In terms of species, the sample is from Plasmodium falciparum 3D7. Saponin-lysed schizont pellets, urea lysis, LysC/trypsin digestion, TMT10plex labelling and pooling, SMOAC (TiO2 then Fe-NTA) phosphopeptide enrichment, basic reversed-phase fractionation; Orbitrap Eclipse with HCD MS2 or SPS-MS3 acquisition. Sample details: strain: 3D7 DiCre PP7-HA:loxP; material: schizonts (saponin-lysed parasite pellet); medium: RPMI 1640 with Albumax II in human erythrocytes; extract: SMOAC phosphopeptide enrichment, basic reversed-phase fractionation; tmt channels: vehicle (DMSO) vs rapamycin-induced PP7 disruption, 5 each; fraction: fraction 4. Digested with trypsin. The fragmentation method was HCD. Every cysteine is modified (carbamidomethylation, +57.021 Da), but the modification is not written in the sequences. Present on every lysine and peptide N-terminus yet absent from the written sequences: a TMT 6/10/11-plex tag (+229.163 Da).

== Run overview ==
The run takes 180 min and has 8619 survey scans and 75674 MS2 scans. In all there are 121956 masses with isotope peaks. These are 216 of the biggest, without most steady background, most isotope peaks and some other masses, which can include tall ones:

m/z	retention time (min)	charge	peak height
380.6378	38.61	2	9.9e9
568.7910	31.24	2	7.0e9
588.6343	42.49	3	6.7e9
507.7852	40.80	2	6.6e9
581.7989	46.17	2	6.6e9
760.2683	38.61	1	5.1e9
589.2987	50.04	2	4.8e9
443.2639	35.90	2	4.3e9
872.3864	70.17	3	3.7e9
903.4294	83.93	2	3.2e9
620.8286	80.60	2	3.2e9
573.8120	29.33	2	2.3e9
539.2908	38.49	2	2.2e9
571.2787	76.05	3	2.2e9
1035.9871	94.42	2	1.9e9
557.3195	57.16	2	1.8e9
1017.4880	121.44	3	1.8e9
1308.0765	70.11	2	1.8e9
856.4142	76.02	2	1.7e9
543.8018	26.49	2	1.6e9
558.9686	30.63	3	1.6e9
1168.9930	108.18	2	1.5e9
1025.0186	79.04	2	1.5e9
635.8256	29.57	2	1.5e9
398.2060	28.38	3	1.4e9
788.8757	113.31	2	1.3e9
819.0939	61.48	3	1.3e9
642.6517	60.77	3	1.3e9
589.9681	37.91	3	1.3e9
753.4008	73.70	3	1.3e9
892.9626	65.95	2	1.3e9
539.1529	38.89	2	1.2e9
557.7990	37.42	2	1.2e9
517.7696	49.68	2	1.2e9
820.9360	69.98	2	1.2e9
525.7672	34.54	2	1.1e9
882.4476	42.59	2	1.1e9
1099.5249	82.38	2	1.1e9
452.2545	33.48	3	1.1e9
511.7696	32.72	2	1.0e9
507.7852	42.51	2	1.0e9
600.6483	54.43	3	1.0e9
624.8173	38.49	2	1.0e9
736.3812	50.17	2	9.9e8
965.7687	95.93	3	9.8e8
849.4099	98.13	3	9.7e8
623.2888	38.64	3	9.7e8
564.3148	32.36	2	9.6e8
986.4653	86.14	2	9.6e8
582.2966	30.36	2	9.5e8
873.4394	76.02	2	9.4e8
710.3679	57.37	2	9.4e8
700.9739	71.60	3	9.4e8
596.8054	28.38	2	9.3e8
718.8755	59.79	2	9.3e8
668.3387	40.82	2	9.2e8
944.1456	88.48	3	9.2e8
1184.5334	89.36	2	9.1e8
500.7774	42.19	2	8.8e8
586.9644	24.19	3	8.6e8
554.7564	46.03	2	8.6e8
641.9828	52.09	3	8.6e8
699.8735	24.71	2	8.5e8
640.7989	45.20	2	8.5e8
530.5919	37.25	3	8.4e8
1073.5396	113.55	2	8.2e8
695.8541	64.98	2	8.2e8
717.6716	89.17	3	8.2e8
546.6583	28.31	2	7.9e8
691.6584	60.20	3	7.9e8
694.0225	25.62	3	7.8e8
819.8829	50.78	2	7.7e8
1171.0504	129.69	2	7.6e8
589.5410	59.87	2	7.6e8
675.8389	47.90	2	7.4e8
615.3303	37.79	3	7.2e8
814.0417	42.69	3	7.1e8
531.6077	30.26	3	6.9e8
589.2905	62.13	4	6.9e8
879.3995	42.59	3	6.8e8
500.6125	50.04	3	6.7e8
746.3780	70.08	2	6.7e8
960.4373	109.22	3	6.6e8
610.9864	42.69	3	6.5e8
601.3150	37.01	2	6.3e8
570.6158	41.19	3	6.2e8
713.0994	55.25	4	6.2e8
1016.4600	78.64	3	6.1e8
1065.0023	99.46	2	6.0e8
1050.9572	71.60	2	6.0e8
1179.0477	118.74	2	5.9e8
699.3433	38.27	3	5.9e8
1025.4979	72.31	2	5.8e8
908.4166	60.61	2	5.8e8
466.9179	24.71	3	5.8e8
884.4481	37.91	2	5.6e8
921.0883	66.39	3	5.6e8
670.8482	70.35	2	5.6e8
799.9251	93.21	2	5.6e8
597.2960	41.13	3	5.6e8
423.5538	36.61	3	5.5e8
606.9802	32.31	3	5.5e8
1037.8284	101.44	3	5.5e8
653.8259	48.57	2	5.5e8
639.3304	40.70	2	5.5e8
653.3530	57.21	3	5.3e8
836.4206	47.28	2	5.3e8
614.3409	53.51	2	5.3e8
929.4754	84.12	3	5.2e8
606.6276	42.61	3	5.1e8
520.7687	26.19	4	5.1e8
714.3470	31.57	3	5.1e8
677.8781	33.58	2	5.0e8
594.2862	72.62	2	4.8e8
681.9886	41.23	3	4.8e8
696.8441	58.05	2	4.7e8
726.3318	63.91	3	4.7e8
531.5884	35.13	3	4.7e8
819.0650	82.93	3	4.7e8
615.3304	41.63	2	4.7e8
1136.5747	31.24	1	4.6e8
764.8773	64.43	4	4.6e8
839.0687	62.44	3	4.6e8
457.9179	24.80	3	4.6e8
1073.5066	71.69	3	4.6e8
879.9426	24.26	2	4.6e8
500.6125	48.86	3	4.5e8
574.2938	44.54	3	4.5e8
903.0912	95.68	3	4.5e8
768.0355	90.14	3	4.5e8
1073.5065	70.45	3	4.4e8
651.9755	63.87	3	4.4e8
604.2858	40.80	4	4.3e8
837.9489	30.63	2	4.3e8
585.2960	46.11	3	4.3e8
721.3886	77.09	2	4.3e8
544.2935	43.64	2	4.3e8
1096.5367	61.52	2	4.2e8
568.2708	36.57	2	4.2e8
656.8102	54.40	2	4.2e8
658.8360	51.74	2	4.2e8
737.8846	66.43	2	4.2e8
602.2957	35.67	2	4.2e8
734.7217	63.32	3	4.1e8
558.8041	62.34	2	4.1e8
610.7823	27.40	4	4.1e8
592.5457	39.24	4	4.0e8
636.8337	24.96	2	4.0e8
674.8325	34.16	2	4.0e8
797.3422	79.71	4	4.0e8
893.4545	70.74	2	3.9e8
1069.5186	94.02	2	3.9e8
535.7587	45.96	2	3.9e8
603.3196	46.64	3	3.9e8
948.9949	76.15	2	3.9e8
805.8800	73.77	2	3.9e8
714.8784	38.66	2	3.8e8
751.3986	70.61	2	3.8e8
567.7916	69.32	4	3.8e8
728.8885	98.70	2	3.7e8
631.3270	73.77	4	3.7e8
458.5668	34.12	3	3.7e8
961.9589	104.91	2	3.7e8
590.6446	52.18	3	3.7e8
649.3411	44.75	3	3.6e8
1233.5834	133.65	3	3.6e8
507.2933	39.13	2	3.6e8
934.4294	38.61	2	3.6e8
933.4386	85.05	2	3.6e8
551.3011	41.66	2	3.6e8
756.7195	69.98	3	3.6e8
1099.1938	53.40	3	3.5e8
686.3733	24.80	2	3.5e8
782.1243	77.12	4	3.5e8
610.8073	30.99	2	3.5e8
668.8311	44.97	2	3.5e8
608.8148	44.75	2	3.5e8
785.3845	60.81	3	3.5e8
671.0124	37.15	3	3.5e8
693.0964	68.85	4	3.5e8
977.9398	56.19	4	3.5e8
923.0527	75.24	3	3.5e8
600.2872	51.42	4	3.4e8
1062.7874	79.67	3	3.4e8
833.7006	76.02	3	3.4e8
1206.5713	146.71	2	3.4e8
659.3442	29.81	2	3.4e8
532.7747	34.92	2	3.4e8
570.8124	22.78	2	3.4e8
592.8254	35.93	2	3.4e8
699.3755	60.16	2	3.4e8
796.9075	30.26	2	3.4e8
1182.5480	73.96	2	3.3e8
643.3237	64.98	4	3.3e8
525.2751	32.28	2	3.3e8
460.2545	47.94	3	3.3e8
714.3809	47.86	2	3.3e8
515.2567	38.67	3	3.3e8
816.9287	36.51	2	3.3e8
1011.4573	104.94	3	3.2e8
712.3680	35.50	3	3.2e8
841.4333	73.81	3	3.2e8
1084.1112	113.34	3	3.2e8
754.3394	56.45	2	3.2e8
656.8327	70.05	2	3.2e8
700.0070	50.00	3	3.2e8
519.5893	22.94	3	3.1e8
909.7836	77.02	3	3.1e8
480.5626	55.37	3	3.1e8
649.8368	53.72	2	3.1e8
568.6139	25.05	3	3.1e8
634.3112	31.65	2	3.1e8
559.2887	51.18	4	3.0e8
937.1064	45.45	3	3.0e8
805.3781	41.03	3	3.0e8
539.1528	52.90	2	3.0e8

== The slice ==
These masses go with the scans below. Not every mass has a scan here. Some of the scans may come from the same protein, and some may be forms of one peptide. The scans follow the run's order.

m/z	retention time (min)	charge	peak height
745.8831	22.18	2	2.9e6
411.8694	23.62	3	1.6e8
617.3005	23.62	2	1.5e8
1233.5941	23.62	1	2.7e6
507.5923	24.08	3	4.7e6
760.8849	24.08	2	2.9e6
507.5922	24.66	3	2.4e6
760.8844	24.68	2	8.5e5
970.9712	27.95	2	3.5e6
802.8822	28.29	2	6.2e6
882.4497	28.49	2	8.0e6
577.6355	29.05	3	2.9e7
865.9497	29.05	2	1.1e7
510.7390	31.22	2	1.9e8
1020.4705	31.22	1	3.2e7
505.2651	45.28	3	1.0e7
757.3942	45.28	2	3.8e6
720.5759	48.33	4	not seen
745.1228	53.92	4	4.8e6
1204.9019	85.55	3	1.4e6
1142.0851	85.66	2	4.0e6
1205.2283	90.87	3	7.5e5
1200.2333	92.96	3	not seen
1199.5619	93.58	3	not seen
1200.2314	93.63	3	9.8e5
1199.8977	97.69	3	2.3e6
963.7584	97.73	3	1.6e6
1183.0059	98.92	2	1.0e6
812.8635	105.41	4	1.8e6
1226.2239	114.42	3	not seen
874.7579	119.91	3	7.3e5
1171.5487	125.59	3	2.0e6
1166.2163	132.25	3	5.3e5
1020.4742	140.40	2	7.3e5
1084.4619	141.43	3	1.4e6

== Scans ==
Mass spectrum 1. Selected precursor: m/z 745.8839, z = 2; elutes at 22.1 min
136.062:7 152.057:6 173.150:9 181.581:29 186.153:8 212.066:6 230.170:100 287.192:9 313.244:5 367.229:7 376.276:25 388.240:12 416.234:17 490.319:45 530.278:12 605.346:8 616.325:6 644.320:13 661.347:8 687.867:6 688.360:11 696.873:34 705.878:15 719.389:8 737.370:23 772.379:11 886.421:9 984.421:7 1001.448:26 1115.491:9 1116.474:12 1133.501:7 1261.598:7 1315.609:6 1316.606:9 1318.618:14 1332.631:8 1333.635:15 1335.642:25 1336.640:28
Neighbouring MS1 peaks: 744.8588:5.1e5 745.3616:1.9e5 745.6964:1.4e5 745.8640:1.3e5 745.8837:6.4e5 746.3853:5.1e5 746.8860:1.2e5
Suggested sequence: GENNQNDNK
ID confidence: 99%
From: Methionine aminopeptidase 2 (PF3D7_1434600, Q8ILB8)
Annotation: 230.170: whole tag, 490.319: y2, 1001.448: b7, 376.276: y1, 737.370: p-NH3++, 416.234: b2, 644.320: b4, 530.278: b3, 388.240: a2, 772.379: b5, 1115.491: b8, 886.421: b6, 287.192: b1, 605.346: y3, 719.389: y4, 984.421: b7-NH3, 616.325: a4

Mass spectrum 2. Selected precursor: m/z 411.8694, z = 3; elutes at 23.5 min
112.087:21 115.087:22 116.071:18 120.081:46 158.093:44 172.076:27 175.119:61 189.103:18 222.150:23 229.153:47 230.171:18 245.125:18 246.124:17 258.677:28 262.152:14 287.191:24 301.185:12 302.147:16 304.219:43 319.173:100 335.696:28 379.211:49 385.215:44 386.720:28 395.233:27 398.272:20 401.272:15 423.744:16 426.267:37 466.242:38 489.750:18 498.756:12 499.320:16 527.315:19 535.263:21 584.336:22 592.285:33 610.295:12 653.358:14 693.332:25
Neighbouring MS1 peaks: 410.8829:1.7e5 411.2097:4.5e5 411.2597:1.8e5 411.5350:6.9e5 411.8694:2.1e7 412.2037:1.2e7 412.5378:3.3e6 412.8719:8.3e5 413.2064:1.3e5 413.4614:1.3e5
Suggested sequence: GRTGS(ph)FGSR
ID confidence: 98%
From: Uncharacterized protein (PF3D7_0210900, O96191)
Annotation: 319.173: y3, 175.119: y1, 379.211: p-H3PO4+++, 120.081: imm(F), 158.093: y1-NH3, 466.242: y4, 426.267: b2-NH3, 592.285: y6-H3PO4, 335.696: b5-H3PO4++, 693.332: y7-H3PO4, 287.191: b1, 222.150: b2++, 584.336: b4-NH3, 112.087: imm(R-NH3), 535.263: y5-H3PO4, 527.315: b3-NH3, 230.171: whole tag, 245.125: y2-NH3, 302.147: y3-NH3, 262.152: y2, 301.185: b4++

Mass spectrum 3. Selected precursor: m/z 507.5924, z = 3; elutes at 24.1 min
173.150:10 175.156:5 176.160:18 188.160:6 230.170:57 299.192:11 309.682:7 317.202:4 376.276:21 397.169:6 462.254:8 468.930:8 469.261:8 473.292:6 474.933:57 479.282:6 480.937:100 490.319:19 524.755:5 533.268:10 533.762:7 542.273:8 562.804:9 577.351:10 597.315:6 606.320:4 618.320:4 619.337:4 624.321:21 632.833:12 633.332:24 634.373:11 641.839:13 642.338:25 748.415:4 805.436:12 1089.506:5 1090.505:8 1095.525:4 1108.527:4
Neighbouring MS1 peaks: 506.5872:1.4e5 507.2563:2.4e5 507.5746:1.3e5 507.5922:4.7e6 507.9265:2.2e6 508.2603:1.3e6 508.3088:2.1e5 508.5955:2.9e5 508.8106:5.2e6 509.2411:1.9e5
Suggested sequence: S(ph)YRGNGSNK
ID confidence: 99%
From: Uncharacterized protein (PF3D7_0210900, O96191)
Annotation: 474.933: p-H3PO4+++, 230.170: whole tag, 376.276: y1, 490.319: y2, 805.436: y6, 634.373: y4, 577.351: y3, 562.804: y8++, 462.254: b2-H3PO4, 309.682: b3-H3PO4++, 397.169: b1, 473.292: y2-NH3, 748.415: y5

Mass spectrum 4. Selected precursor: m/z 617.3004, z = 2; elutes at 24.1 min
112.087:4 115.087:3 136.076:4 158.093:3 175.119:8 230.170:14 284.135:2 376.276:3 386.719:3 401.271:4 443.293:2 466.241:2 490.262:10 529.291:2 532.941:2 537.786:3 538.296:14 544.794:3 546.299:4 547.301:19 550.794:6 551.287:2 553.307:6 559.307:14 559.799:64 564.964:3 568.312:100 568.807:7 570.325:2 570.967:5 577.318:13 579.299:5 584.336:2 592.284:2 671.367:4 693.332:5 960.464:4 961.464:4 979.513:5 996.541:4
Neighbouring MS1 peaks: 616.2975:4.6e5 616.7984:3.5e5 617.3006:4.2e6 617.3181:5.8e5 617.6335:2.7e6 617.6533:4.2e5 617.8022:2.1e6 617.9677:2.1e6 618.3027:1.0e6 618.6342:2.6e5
Suggested sequence: GRTGS(ph)FGSR
ID confidence: 70%
Alternative assignments: GRTGSFGS(ph)R [25%]
Too few site-determining ions to place the modification firmly.
From: Uncharacterized protein (PF3D7_0210900, O96191)
Annotation (best match): 568.312: p-H3PO4++, 230.170: whole tag, 175.119: y1, 693.332: y7-H3PO4, 112.087: imm(R-NH3), 158.093: y1-NH3, 592.284: y6-H3PO4, 443.293: b2, 584.336: b4-NH3, 466.241: y4

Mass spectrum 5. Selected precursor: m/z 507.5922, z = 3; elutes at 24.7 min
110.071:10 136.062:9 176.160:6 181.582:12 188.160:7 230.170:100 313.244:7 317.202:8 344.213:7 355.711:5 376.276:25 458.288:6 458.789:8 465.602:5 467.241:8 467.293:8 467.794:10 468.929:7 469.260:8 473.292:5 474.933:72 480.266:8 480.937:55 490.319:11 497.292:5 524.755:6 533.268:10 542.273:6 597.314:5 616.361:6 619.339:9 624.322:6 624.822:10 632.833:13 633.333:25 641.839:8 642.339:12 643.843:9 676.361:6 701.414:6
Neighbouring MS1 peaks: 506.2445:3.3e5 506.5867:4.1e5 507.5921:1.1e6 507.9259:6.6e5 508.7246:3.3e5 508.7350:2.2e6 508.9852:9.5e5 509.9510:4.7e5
Suggested sequence: SYRGNGS(ph)NK
ID confidence: 99%
From: Uncharacterized protein (PF3D7_0210900, O96191)
Annotation: 230.170: whole tag, 474.933: p-H3PO4+++, 376.276: y1, 490.319: y2, 619.339: b3-NH3, 480.266: b2, 317.202: b1, 467.241: b7-H3PO4++, 676.361: b4-NH3, 616.361: y4-H3PO4, 473.292: y2-NH3

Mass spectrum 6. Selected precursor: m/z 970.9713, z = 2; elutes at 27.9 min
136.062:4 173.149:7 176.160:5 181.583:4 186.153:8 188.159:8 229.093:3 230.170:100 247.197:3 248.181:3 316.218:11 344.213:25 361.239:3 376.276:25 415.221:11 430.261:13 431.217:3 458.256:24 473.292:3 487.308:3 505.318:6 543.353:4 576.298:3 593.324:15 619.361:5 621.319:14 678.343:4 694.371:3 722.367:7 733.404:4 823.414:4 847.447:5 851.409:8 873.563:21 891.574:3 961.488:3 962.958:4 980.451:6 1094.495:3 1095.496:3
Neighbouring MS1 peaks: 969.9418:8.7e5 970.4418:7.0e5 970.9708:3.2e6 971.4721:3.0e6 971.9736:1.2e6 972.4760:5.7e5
Suggested sequence: NNYTEENNNNEK
ID confidence: 99%
From: Uncharacterized protein (PF3D7_0815500, Q8IAZ2)
Annotation: 230.170: whole tag, 344.213: b1, 376.276: y1, 458.256: b2, 593.324: a3, 621.319: b3, 430.261: a2, 316.218: a1, 851.409: b5, 722.367: b4, 505.318: y2, 980.451: b6, 619.361: y3, 847.447: y5, 823.414: a5, 733.404: y4, 694.371: a4, 1095.496: b7 isotope, 229.093: internal NN, 1094.495: b7, 487.308: y2-H2O, 961.488: y6

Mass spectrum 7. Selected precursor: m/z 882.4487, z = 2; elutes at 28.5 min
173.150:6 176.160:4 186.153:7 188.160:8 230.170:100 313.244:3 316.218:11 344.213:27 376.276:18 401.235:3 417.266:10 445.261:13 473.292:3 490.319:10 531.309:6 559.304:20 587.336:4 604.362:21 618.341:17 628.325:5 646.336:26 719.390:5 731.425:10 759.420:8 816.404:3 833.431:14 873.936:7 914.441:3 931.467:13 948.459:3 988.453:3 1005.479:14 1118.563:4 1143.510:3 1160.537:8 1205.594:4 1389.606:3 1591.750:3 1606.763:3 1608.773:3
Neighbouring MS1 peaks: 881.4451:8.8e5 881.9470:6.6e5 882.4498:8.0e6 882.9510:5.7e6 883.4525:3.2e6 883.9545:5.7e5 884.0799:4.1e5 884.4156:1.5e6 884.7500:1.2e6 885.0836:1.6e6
Suggested sequence: NTNSIGDNDNNK
ID confidence: 99%
From: Uncharacterized protein (PF3D7_0815500, Q8IAZ2)
Annotation: 230.170: whole tag, 344.213: b1, 646.336: b4, 604.362: y3, 559.304: b3, 376.276: y1, 618.341: a4, 1005.479: y7, 833.431: y5, 931.467: b7, 445.261: b2, 316.218: a1, 417.266: a2, 490.319: y2, 731.425: a5, 759.420: b5, 1160.537: b9, 873.936: p-NH3++, 531.309: a3, 628.325: b4-H2O, 719.390: y4, 587.336: y3-NH3, 1118.563: y8, 1205.594: y9, 914.441: b7-NH3, 948.459: y6, 473.292: y2-NH3, 988.453: y7-NH3, 816.404: y5-NH3, 1143.510: b9-NH3

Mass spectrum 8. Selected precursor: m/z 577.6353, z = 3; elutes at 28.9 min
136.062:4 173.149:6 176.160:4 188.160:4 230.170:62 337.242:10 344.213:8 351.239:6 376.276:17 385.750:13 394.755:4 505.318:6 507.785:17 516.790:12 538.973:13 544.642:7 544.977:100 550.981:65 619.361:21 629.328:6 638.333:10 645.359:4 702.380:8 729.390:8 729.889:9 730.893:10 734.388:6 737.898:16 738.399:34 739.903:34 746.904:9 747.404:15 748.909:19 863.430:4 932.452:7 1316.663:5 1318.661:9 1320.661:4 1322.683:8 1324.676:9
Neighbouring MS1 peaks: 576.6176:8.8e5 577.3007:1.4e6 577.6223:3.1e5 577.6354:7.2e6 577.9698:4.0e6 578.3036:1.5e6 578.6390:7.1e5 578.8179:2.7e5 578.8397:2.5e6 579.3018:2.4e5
Suggested sequence: NKS(ph)EDNEK
ID confidence: 99%
From: Uncharacterized protein (PF3D7_0212400, O96204)
Annotation: 544.977: p-H3PO4+++, 230.170: whole tag, 619.361: y3, 507.785: b5-H3PO4++, 376.276: y1, 385.750: b3-H3PO4++, 344.213: b1, 932.452: y6-H3PO4, 505.318: y2, 734.388: y4, 351.239: b2++, 629.328: b7-H3PO4++, 645.359: y7-H3PO4++, 863.430: y5

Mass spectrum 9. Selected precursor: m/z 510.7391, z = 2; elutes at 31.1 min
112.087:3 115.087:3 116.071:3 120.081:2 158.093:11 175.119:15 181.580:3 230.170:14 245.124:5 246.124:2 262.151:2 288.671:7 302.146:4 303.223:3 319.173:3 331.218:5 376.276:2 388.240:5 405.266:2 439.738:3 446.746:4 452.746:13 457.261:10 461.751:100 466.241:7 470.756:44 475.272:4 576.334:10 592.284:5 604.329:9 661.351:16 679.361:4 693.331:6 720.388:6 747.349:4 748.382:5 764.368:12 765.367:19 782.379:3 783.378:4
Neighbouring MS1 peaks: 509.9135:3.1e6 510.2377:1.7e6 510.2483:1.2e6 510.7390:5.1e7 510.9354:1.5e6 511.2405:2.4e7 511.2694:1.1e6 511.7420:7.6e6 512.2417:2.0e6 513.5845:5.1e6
Compared with scan 2, the neutral mass is about 213.12 Da lighter. The peaks in common include that scan's y1, y2, y3 and y4.
Suggested sequence: TGS(ph)FGSR
ID confidence: 99%
From: Uncharacterized protein (PF3D7_0210900, O96191)
Annotation: 461.751: p-H3PO4++, 661.351: b5-H3PO4, 175.119: y1, 230.170: whole tag, 158.093: y1-NH3, 457.261: b3-H3PO4, 604.329: b4-H3PO4, 466.241: y4, 592.284: y6-H3PO4, 245.124: y2-NH3, 331.218: b1, 388.240: b2, 748.382: b6-H3PO4, 302.146: y3-NH3, 112.087: imm(R-NH3), 319.173: y3, 303.223: a1, 262.151: y2, 120.081: imm(F)

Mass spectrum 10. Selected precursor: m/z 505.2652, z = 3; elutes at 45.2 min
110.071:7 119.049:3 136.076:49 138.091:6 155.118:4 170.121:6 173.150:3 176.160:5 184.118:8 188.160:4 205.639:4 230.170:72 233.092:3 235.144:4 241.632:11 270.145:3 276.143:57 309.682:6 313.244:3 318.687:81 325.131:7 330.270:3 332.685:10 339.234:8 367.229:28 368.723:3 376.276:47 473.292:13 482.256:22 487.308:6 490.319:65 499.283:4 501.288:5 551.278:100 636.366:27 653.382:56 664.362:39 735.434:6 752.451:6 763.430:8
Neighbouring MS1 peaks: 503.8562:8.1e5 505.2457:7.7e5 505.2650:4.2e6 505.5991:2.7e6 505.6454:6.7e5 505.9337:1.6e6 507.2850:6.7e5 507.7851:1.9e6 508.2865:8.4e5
Suggested sequence: HDS(ph)IVYNK
ID confidence: 98%
From: Uncharacterized protein (PF3D7_0212400, O96204)
Annotation: 551.278: b3-H3PO4, 230.170: whole tag, 490.319: y2, 276.143: b3-H3PO4++, 653.382: y3, 136.076: imm(Y), 376.276: y1, 664.362: b4-H3PO4, 367.229: b1, 482.256: b2, 473.292: y2-NH3, 241.632: b2++, 332.685: b4-H3PO4++, 763.430: b5-H3PO4, 339.234: a1, 184.118: b1++, 325.131: b3++, 110.071: imm(H), 752.451: y4

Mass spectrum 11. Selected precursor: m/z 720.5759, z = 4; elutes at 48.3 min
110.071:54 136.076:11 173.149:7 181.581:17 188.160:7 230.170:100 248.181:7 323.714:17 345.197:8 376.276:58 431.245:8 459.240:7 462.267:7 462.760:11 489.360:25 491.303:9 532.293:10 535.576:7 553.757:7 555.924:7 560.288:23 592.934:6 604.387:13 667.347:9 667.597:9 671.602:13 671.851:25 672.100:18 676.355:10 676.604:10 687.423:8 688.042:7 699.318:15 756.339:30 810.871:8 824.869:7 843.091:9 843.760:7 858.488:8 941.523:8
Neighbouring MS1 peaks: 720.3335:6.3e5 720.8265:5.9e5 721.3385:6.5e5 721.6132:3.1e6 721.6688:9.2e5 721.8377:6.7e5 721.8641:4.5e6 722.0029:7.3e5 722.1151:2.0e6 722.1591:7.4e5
Suggested sequence: DNFDRDNYQNHQM(ox)AS(ph)NDIK
ID confidence: 99%
From: Endonuclease/exonuclease/phosphatase family protein, putative (PF3D7_1111600, A0A143ZZC6)
Annotation: 230.170: whole tag, 376.276: y1, 110.071: imm(H), 756.339: b10++, 489.360: y2, 699.318: b9++, 604.387: y3, 136.076: imm(Y), 345.197: b1, 431.245: a2, 858.488: y6-H3PO4, 459.240: b2, 553.757: b7++, 824.869: b11++, 592.934: b12+++

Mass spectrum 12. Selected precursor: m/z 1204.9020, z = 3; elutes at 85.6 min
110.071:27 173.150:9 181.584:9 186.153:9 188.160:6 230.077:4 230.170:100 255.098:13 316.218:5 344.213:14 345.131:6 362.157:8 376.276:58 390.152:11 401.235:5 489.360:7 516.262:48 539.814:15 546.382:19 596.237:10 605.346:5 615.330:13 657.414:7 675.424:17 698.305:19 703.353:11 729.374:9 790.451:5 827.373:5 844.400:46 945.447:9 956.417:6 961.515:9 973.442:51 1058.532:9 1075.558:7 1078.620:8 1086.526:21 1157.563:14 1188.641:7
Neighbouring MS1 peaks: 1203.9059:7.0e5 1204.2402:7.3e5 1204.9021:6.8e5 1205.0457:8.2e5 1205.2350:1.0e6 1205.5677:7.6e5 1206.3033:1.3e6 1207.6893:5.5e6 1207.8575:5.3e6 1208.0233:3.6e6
Suggested sequence: NGDVNDEIATTTSS(ph)NHVNM(ox)VLNGNDEGIK
ID confidence: 25%
Alternative assignments: NGDVNDEIATTTS(ph)SNHVNM(ox)VLNGNDEGIK [25%]; NGDVNDEIATT(ph)TSSNHVNM(ox)VLNGNDEGIK [20%]; NGDVNDEIATTT(ph)SSNHVNM(ox)VLNGNDEGIK [15%]
Too few site-determining ions to place the modification firmly.
From: Methionine aminopeptidase 2 (PF3D7_1434600, Q8ILB8)
Annotation (best match): 230.170: whole tag, 376.276: y1, 973.442: b7, 516.262: b3, 844.400: b6, 110.071: imm(H), 1086.526: b8, 546.382: y3, 675.424: y4, 344.213: b1, 1157.563: b9, 615.330: b4, 1058.532: y8-NH3, 729.374: b5, 945.447: a7, 961.515: y7, 657.414: y4-H2O, 489.360: y2, 1188.641: y9, 1075.558: y8, 956.417: b7-NH3, 790.451: y5, 401.235: b2, 316.218: a1, 827.373: b6-NH3, 230.077: internal ND

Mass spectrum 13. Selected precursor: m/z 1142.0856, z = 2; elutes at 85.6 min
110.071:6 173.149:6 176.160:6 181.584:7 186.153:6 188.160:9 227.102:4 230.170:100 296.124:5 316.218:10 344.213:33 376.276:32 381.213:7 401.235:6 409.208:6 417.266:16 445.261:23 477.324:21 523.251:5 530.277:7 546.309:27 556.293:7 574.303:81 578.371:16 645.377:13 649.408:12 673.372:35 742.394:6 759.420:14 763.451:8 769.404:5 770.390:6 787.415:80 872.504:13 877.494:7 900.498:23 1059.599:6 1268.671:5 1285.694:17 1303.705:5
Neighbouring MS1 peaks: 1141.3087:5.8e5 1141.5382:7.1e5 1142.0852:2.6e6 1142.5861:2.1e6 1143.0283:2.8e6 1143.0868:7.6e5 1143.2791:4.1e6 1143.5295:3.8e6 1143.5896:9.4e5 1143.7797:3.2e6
Suggested sequence: NTEVNLPES(ph)LNNATTK
ID confidence: 99%
From: Uncharacterized protein (PF3D7_0210900, O96191)
Annotation: 230.170: whole tag, 574.303: b3, 787.415: b5, 673.372: b4, 344.213: b1, 376.276: y1, 546.309: a3, 900.498: b6, 445.261: b2, 477.324: y2, 1285.694: y10-H3PO4, 417.266: a2, 578.371: y3, 759.420: a5, 872.504: a6, 645.377: a4, 649.408: y4, 316.218: a1, 763.451: y5, 556.293: b3-H2O, 877.494: y6, 770.390: b5-NH3, 1059.599: y8-H3PO4, 769.404: b5-H2O, 227.102: internal PE

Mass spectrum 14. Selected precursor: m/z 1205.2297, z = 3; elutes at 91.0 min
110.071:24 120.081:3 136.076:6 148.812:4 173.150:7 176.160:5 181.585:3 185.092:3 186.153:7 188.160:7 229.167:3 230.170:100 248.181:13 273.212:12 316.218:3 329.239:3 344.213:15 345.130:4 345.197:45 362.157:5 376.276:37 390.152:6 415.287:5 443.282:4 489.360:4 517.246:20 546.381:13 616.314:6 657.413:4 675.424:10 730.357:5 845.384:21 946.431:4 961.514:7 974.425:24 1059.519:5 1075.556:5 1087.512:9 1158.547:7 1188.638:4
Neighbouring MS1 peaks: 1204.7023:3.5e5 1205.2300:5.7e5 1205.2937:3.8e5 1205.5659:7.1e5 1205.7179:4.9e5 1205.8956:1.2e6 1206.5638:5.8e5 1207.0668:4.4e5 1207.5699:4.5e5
Suggested sequence: N(deam)GDVNDEIAT(ph)TTSSNHVNM(ox)VLNGNDEGIK
ID confidence: 90%
From: Methionine aminopeptidase 2 (PF3D7_1434600, Q8ILB8)
Annotation: 230.170: whole tag, 345.197: b1, 376.276: y1, 974.425: b7, 110.071: imm(H), 845.384: b6, 517.246: b3, 546.381: y3, 675.424: y4, 1087.512: b8, 961.514: y7, 1158.547: b9, 616.314: b4, 1075.556: y8, 730.357: b5, 1059.519: a8, 489.360: y2, 946.431: a7, 1188.638: y9, 657.413: y4-H2O

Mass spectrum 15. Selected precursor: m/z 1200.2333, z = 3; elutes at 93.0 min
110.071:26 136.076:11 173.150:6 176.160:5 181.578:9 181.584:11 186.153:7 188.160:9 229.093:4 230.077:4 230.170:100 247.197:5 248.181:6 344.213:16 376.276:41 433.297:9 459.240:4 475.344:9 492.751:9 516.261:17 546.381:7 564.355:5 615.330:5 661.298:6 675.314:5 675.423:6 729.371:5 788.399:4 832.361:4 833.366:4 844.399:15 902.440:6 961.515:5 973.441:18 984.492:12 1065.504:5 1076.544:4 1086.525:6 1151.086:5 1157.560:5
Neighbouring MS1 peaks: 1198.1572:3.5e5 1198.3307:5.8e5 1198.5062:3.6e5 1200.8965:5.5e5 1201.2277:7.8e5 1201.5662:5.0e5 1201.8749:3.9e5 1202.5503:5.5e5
Suggested sequence: NGDVNDEIATT(ph)TSSNHVNMVLN(deam)GNDEGIK picked at isotope +1
ID confidence: 75%
From: Methionine aminopeptidase 2 (PF3D7_1434600, Q8ILB8), if the peptide is right
Annotation: 230.170: whole tag, 376.276: y1, 110.071: imm(H), 973.441: b7, 516.261: b3, 344.213: b1, 844.399: b6, 546.381: y3, 1086.525: b8, 675.423: y4, 615.330: b4, 1157.560: b9, 729.371: b5, 961.515: y7, 1076.544: y8

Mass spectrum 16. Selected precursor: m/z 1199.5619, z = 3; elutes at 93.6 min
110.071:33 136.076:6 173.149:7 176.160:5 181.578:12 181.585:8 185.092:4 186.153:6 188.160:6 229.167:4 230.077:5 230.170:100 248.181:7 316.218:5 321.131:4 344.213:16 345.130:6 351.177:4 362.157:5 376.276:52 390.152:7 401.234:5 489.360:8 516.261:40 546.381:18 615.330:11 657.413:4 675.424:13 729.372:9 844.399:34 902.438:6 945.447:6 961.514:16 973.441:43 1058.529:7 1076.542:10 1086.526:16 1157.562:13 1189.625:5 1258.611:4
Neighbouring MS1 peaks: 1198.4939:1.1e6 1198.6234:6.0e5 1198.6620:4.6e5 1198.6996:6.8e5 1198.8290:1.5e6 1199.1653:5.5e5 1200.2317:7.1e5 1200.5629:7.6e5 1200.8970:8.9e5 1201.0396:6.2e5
Suggested sequence: NGDVNDEIATTTSS(ph)NHVNMVLNGNDEGIK
ID confidence: 25%
Alternative assignments: NGDVNDEIATTTS(ph)SNHVNMVLNGNDEGIK [25%]; NGDVNDEIATTT(ph)SSNHVNMVLNGNDEGIK [20%]; NGDVNDEIATT(ph)TSSNHVNMVLNGNDEGIK [20%]
Too few site-determining ions to place the modification firmly.
From: Methionine aminopeptidase 2 (PF3D7_1434600, Q8ILB8)
Annotation (best match): 230.170: whole tag, 376.276: y1, 973.441: b7, 516.261: b3, 844.399: b6, 110.071: imm(H), 546.381: y3, 961.514: y7, 1086.526: b8, 344.213: b1, 675.424: y4, 1157.562: b9, 615.330: b4, 729.372: b5, 489.360: y2, 1058.529: y8-NH3, 945.447: a7, 316.218: a1, 401.234: b2, 230.077: internal ND, 657.413: y4-H2O, 351.177: internal NHV, 1258.611: b10

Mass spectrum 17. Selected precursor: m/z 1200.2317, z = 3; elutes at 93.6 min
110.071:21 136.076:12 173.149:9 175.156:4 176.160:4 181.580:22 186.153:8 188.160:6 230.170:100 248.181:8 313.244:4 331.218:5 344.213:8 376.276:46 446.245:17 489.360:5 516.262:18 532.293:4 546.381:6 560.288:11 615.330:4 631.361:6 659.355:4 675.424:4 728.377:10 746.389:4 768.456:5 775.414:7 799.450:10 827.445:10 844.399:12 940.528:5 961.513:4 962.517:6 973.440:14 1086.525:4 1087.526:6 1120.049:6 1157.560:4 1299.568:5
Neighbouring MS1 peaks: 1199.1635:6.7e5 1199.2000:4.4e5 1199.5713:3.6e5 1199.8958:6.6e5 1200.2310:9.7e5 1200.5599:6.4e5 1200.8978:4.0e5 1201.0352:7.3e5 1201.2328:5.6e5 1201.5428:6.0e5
Suggested sequence: NGDVNDEIATT(ph)TSSNHVNMVLN(deam)GNDEGIK picked at isotope +1
ID confidence: 60%
Alternative assignments: NGDVNDEIATT(ph)TSSN(deam)HVNMVLNGNDEGIK picked at isotope +1 [10%]; NGDVNDEIATT(ph)TSSNHVN(deam)MVLNGNDEGIK picked at isotope +1 [10%]
From: Methionine aminopeptidase 2 (PF3D7_1434600, Q8ILB8), if the peptide is right
Annotation (best match): 230.170: whole tag, 376.276: y1, 110.071: imm(H), 516.262: b3, 973.440: b7, 844.399: b6, 344.213: b1, 1087.526: b8 isotope, 962.517: y7 isotope, 546.381: y3, 489.360: y2, 675.424: y4, 961.513: y7, 1086.525: b8, 615.330: b4, 1157.560: b9

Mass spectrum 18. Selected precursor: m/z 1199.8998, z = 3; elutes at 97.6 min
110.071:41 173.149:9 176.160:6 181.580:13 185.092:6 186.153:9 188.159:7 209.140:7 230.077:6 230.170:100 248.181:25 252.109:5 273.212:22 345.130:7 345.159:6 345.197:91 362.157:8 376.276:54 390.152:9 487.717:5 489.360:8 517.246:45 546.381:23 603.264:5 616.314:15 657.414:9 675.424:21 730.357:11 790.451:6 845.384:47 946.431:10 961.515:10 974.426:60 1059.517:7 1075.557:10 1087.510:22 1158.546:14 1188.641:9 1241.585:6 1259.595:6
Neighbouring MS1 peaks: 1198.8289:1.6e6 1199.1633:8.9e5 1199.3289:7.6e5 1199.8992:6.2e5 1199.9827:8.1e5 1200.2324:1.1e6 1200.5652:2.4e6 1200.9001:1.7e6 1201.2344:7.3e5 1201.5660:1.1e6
Against scan 14, the neutral mass is about 15.99 Da lighter. The peaks in common include that scan's b9, y1, y2, y3, y4, y7, y8 and y9.
Suggested sequence: N(deam)GDVNDEIAT(ph)TTSSNHVNMVLNGNDEGIK
ID confidence: 90%
From: Methionine aminopeptidase 2 (PF3D7_1434600, Q8ILB8)
Annotation: 230.170: whole tag, 345.197: b1, 974.426: b7, 376.276: y1, 845.384: b6, 517.246: b3, 110.071: imm(H), 546.381: y3, 1087.510: b8, 675.424: y4, 616.314: b4, 1158.546: b9, 730.357: b5, 946.431: a7, 961.515: y7, 1075.557: y8, 657.414: y4-H2O, 1188.641: y9, 489.360: y2, 1059.517: a8, 790.451: y5, 230.077: internal ND, 1241.585: b10-H3PO4, 345.159: internal VNM, 252.109: internal NH

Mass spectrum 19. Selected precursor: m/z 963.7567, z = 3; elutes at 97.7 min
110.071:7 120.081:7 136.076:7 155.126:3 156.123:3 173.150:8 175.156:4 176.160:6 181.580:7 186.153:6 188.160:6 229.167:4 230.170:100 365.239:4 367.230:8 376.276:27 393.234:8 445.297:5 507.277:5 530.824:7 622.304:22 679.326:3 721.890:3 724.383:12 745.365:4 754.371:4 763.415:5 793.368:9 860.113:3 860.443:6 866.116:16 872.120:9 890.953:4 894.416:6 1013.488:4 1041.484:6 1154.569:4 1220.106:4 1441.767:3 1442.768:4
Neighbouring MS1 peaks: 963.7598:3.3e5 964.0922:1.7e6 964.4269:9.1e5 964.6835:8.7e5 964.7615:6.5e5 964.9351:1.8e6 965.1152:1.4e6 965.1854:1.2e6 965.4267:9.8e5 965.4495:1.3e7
Suggested sequence: YNDGNTFLS(ph)S(ph)QDEEKS(ph)K
ID confidence: 95%
From: Uncharacterized protein (PF3D7_0212400, O96204)
Annotation: 230.170: whole tag, 376.276: y1, 622.304: b3, 793.368: b5, 393.234: b1, 136.076: imm(Y), 120.081: imm(F), 530.824: y5-H3PO4++, 894.416: b6, 1041.484: b7, 507.277: b2, 445.297: y2-H3PO4, 365.239: a1, 1154.569: b8, 1013.488: a7, 679.326: b4

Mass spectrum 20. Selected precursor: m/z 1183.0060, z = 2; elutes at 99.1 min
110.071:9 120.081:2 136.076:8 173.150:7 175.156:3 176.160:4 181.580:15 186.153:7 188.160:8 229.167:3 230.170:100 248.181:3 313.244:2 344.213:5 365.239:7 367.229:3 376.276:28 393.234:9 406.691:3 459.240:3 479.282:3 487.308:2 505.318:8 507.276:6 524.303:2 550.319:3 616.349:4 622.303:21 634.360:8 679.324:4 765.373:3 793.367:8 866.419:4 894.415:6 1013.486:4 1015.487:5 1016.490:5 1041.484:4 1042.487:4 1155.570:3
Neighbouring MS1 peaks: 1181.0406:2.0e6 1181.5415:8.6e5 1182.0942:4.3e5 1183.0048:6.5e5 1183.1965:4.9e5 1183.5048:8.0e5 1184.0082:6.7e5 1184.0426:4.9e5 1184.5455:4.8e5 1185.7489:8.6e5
Compared with scan 19, the neutral mass is about 524.25 Da lighter. Shared peaks include that scan's b1, b2, b3, b4, b5, b6, b7 and y1.
Suggested sequence: YNDGNTFLS(ph)S(ph)QDEEK
ID confidence: 99%
From: Uncharacterized protein (PF3D7_0212400, O96204)
Annotation: 230.170: whole tag, 376.276: y1, 622.303: b3, 393.234: b1, 793.367: b5, 634.360: y3, 505.318: y2, 136.076: imm(Y), 365.239: a1, 507.276: b2, 894.415: b6, 616.349: y3-H2O, 679.324: b4, 866.419: a6, 1042.487: b7 isotope, 1013.486: a7, 1041.484: b7, 765.373: a5, 479.282: a2, 487.308: y2-H2O, 120.081: imm(F)

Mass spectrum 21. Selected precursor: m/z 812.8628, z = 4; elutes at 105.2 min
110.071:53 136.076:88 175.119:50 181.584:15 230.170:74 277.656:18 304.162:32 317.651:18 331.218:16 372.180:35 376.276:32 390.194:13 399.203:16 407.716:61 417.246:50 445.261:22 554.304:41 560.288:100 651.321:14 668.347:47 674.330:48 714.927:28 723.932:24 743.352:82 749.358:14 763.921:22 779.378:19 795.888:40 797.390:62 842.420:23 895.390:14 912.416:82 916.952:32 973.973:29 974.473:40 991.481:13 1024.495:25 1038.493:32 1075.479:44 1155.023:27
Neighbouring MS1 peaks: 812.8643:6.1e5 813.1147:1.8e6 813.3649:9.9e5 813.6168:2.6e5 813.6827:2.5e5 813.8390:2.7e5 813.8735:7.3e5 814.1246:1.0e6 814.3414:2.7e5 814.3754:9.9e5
Suggested sequence: TNDNS(ph)VSNLYRDIENEYDENHLER
ID confidence: 98%
From: Uncharacterized protein (PF3D7_0212400, O96204)
Annotation: 560.288: b3, 136.076: imm(Y), 743.352: b5-H3PO4, 912.416: y7, 230.170: whole tag, 797.390: y6, 110.071: imm(H), 175.119: y1, 417.246: y3, 674.330: b4, 668.347: y5, 1075.479: y8, 554.304: y4, 795.888: b12-H3PO4++, 974.473: b15-H3PO4++ isotope, 1038.493: b16-H3PO4++, 916.952: b14-H3PO4++, 304.162: y2, 973.973: b15-H3PO4++, 1155.023: y18++, 842.420: b6-H3PO4, 445.261: b2, 779.378: y6-H2O, 277.656: y4++, 399.203: y6++, 331.218: b1, 651.321: y5-NH3, 895.390: y7-NH3, 390.194: y6-H2O++

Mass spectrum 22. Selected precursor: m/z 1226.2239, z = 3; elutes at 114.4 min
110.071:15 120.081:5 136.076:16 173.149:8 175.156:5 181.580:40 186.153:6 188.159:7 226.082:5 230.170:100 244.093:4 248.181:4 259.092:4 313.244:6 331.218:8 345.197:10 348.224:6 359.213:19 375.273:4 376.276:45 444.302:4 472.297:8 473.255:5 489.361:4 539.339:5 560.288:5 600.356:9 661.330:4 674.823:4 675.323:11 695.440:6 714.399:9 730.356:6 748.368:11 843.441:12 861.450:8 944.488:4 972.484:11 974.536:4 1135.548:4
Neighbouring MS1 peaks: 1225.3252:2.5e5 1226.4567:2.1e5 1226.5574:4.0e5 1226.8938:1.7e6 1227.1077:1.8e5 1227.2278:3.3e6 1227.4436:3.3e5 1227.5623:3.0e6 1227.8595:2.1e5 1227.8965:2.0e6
Suggested sequence: ELQNEEYNLDVS(ph)NLNNM(ox)FEDEDRYK picked at isotope +1
ID confidence: 75%
Alternative assignments: ELQNEEY(ph)NLDVSNLNNM(ox)FEDEDRYK picked at isotope +1 [5%]
Too few site-determining ions to place the modification firmly.
From: Uncharacterized protein (PF3D7_0212400, O96204)
Annotation (best match): 230.170: whole tag, 376.276: y1, 359.213: b1, 136.076: imm(Y), 843.441: b5, 972.484: b6, 600.356: b3, 714.399: b4, 472.297: b2, 331.218: a1, 695.440: y3, 348.224: y3++, 539.339: y2, 120.081: imm(F), 1135.548: b7, 944.488: a6, 444.302: a2

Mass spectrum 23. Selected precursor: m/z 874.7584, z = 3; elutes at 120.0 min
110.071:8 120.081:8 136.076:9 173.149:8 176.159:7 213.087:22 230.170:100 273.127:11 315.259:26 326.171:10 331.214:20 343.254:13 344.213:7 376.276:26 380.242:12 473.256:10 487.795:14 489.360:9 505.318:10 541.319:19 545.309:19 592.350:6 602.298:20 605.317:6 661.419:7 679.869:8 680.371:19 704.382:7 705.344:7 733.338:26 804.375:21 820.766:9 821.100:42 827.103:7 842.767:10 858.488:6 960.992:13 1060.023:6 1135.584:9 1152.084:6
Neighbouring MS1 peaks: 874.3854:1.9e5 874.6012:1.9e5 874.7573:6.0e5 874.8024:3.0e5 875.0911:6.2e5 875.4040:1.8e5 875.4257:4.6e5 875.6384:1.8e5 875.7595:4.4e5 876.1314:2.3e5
Suggested sequence: IM(ox)DY(ph)LSCPLDDVVDREK
ID confidence: 55%
Alternative assignments: IM(ox)DYLS(ph)CPLDDVVDREK [30%]
Too few site-determining ions to place the modification firmly.
From: Uncharacterized protein (PF3D7_0210900, O96191)
Annotation (best match): 230.170: whole tag, 315.259: a1, 376.276: y1, 331.214: y3++, 541.319: b3-CH4SO, 545.309: y7++, 487.795: y6++, 343.254: b1, 326.171: internal PLD, 505.318: y2, 136.076: imm(Y), 661.419: y3, 605.317: b3, 858.488: y5-NH3

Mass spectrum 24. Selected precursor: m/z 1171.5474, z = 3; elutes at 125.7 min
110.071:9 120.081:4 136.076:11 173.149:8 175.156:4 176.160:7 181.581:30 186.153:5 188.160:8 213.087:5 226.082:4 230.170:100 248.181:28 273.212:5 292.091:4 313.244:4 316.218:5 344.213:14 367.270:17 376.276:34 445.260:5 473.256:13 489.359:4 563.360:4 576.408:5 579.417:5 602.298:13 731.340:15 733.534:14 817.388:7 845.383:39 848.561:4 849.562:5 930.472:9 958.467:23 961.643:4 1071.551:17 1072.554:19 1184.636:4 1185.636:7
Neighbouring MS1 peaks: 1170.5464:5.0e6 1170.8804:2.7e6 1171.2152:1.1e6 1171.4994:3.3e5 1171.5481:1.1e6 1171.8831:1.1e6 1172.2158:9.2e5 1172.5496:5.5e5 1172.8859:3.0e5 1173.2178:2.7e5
Suggested sequence: NEEENILLQNNS(ph)M(ox)S(ph)SS(ph)IYIDKK
ID confidence: 15%
Alternative assignments: NEEENILLQNNS(ph)M(ox)SS(ph)S(ph)IYIDKK [15%]; NEEENILLQNNSM(ox)S(ph)S(ph)S(ph)IYIDKK [15%]; NEEENILLQNNS(ph)M(ox)S(ph)S(ph)SIYIDKK [10%]
Too few site-determining ions to place the modification firmly.
From: Uncharacterized protein (PF3D7_0212400, O96204), if the peptide is right
Annotation (best match): 230.170: whole tag, 845.383: b5, 376.276: y1, 958.467: b6, 1072.554: b7 isotope, 1071.551: b7, 367.270: y2++, 731.340: b4, 733.534: y2, 344.213: b1, 473.256: b2, 602.298: b3, 136.076: imm(Y), 930.472: a6, 817.388: a5, 445.260: a2, 316.218: a1, 848.561: y3, 1184.636: b8, 961.643: y4

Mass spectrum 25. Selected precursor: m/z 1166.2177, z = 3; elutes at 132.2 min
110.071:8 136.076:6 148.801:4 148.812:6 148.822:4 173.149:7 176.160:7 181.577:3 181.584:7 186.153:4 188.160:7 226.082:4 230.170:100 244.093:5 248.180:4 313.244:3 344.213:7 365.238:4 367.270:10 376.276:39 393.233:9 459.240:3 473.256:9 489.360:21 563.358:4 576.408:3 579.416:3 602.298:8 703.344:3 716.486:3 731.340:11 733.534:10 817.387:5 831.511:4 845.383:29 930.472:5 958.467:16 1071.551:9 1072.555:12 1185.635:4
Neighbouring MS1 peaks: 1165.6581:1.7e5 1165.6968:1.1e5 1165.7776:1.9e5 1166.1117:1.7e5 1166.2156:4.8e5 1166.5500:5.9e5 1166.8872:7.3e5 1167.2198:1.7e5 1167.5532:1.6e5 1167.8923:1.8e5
Suggested sequence: NEEENILLQNNSMS(ph)S(ph)SIY(ph)IDKK
ID confidence: 10%
Alternative assignments: NEEENILLQNNS(ph)MSS(ph)SIY(ph)IDKK [10%]; NEEENILLQNNSMSS(ph)S(ph)IY(ph)IDKK [10%]; NEEENILLQNNS(ph)MSSS(ph)IY(ph)IDKK [10%]
Too few site-determining ions to place the modification firmly.
From: Uncharacterized protein (PF3D7_0212400, O96204), if the peptide is right
Annotation (best match): 230.170: whole tag, 376.276: y1, 845.383: b5, 958.467: b6, 731.340: b4, 367.270: y2++, 733.534: y2, 473.256: b2, 1071.551: b7, 602.298: b3, 344.213: b1, 136.076: imm(Y), 930.472: a6, 817.387: a5, 703.344: a4

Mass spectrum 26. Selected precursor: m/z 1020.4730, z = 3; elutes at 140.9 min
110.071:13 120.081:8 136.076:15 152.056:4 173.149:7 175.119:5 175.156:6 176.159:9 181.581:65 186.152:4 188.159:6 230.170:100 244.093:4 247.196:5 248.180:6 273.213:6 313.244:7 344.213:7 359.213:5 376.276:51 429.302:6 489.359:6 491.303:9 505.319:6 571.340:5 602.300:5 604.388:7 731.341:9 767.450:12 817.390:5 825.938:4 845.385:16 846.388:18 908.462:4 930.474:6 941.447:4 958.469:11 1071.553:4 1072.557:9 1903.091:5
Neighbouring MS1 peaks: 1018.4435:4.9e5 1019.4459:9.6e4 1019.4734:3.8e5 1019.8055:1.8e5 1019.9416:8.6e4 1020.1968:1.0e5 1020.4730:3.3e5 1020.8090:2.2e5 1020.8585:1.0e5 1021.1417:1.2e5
Suggested sequence: NEEENILLQNNSMS(ph)S(ph)SIYIDK
ID confidence: 20%
Alternative assignments: NEEENILLQNNS(ph)MSS(ph)SIYIDK [15%]; NEEENILLQNNSMSS(ph)S(ph)IYIDK [15%]; NEEENILLQNNSMS(ph)SS(ph)IYIDK [15%]
Too few site-determining ions to place the modification firmly.
From: Uncharacterized protein (PF3D7_0212400, O96204), if the peptide is right
Annotation (best match): 230.170: whole tag, 376.276: y1, 846.388: b5 isotope, 845.385: b5, 136.076: imm(Y), 767.450: y4, 958.469: b6, 731.341: b4, 491.303: y2, 604.388: y3, 344.213: b1, 930.474: a6, 817.390: a5, 602.300: b3, 1071.553: b7, 941.447: b6-NH3

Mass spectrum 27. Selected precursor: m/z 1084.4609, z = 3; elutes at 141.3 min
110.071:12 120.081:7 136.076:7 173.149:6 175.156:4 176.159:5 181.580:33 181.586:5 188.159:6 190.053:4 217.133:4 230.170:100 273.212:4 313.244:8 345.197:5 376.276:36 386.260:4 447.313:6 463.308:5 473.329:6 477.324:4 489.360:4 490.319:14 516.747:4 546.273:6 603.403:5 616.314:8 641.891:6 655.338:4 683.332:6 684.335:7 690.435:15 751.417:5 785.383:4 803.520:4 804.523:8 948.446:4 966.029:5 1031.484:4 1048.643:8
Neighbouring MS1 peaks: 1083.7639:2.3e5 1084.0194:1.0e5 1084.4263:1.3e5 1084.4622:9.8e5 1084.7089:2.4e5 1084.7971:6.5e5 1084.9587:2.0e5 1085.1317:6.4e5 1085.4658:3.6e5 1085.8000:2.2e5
Suggested sequence: DNSHTY(ph)TS(ph)S(ph)GDDNLNNPFISLNK
ID confidence: 15%
Alternative assignments: DNSHT(ph)Y(ph)TS(ph)SGDDNLNNPFISLNK [10%]; DNSHT(ph)Y(ph)TSS(ph)GDDNLNNPFISLNK [10%]; DNSHT(ph)YTS(ph)S(ph)GDDNLNNPFISLNK [10%]
Too few site-determining ions to place the modification firmly.
From: Uncharacterized protein (PF3D7_0212400, O96204), if the peptide is right
Annotation (best match): 230.170: whole tag, 376.276: y1, 690.435: y4, 490.319: y2, 110.071: imm(H), 120.081: imm(F), 136.076: imm(Y), 546.273: b3, 683.332: b4, 603.403: y3, 345.197: b1, 803.520: y5, 655.338: a4

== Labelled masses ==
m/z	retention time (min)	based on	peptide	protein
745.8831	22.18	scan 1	GENNQNDNK	Methionine aminopeptidase 2 (Q8ILB8)
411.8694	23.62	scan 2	GRTGS(ph)FGSR	Uncharacterized protein (O96191)
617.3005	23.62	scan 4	GRTGS(ph)FGSR (site uncertain)	Uncharacterized protein (O96191)
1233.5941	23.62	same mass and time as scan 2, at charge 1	GRTGS(ph)FGSR	Uncharacterized protein (O96191)
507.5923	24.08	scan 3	S(ph)YRGNGSNK	Uncharacterized protein (O96191)
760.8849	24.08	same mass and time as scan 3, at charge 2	S(ph)YRGNGSNK	Uncharacterized protein (O96191)
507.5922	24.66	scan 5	SYRGNGS(ph)NK	Uncharacterized protein (O96191)
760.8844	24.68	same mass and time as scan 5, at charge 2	SYRGNGS(ph)NK	Uncharacterized protein (O96191)
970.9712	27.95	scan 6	NNYTEENNNNEK	Uncharacterized protein (Q8IAZ2)
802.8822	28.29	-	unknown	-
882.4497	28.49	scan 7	NTNSIGDNDNNK	Uncharacterized protein (Q8IAZ2)
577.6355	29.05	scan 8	NKS(ph)EDNEK	Uncharacterized protein (O96204)
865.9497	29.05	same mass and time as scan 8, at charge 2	NKS(ph)EDNEK	Uncharacterized protein (O96204)
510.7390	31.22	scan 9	TGS(ph)FGSR	Uncharacterized protein (O96191)
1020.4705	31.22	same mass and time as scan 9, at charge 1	TGS(ph)FGSR	Uncharacterized protein (O96191)
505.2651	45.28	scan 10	HDS(ph)IVYNK	Uncharacterized protein (O96204)
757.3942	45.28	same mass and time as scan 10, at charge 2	HDS(ph)IVYNK	Uncharacterized protein (O96204)
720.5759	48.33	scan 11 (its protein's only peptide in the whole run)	DNFDRDNYQNHQM(ox)AS(ph)NDIK	Endonuclease/exonuclease/phosphatase family protein, putative (A0A143ZZC6) (rests on one peptide)
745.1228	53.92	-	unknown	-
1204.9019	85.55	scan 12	NGDVNDEIATTTSS(ph)NHVNM(ox)VLNGNDEGIK (site uncertain)	Methionine aminopeptidase 2 (Q8ILB8)
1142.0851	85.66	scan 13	NTEVNLPES(ph)LNNATTK	Uncharacterized protein (O96191)
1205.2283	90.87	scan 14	N(deam)GDVNDEIAT(ph)TTSSNHVNM(ox)VLNGNDEGIK	Methionine aminopeptidase 2 (Q8ILB8)
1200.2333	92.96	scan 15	NGDVNDEIATT(ph)TSSNHVNMVLN(deam)GNDEGIK picked at isotope +1 (uncertain)	Methionine aminopeptidase 2 (Q8ILB8), if the peptide is right
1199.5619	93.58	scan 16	NGDVNDEIATTTSS(ph)NHVNMVLNGNDEGIK (site uncertain)	Methionine aminopeptidase 2 (Q8ILB8)
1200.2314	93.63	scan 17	NGDVNDEIATT(ph)TSSNHVNMVLN(deam)GNDEGIK picked at isotope +1 (uncertain)	Methionine aminopeptidase 2 (Q8ILB8), if the peptide is right
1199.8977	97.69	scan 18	N(deam)GDVNDEIAT(ph)TTSSNHVNMVLNGNDEGIK	Methionine aminopeptidase 2 (Q8ILB8)
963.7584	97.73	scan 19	YNDGNTFLS(ph)S(ph)QDEEKS(ph)K	Uncharacterized protein (O96204)
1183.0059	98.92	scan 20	YNDGNTFLS(ph)S(ph)QDEEK	Uncharacterized protein (O96204)
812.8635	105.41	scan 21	TNDNS(ph)VSNLYRDIENEYDENHLER	Uncharacterized protein (O96204)
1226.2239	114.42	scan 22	ELQNEEYNLDVS(ph)NLNNM(ox)FEDEDRYK picked at isotope +1 (site uncertain)	Uncharacterized protein (O96204)
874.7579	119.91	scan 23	IM(ox)DY(ph)LSCPLDDVVDREK (site uncertain)	Uncharacterized protein (O96191)
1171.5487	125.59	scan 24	NEEENILLQNNS(ph)M(ox)S(ph)SS(ph)IYIDKK (only a guess)	Uncharacterized protein (O96204), if the peptide is right
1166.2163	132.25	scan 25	NEEENILLQNNSMS(ph)S(ph)SIY(ph)IDKK (only a guess)	Uncharacterized protein (O96204), if the peptide is right
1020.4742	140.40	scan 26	NEEENILLQNNSMS(ph)S(ph)SIYIDK (only a guess)	Uncharacterized protein (O96204), if the peptide is right
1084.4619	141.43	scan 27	DNSHTY(ph)TS(ph)S(ph)GDDNLNNPFISLNK (only a guess)	Uncharacterized protein (O96204), if the peptide is right

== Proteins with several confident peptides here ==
- Scans 1, 12, 14, 16 and 18: 2 peptides of Methionine aminopeptidase 2 (PF3D7_1434600, Q8ILB8). These scans cover residues 44-72 and 190-198 of its 628 residues. Scans 15 and 17 may belong here too.
- Scans 2, 3, 4, 5, 9, 13 and 23: 5 peptides of Uncharacterized protein (PF3D7_0210900, O96191). These scans cover residues 8-24, 107-115, 139-147 and 267-282 of its 284 residues.
- Scans 6 and 7: 2 peptides of Uncharacterized protein (PF3D7_0815500, Q8IAZ2). These scans cover residues 361-372 and 377-388 of its 491 residues.
- Scans 8, 10, 19, 20, 21 and 22: 6 peptides of Uncharacterized protein (PF3D7_0212400, O96204). These scans cover residues 487-511, 1049-1072, 1165-1181, 2696-2703 and 3179-3186 of its 4091 residues. Scans 24, 25, 26 and 27 may belong here too.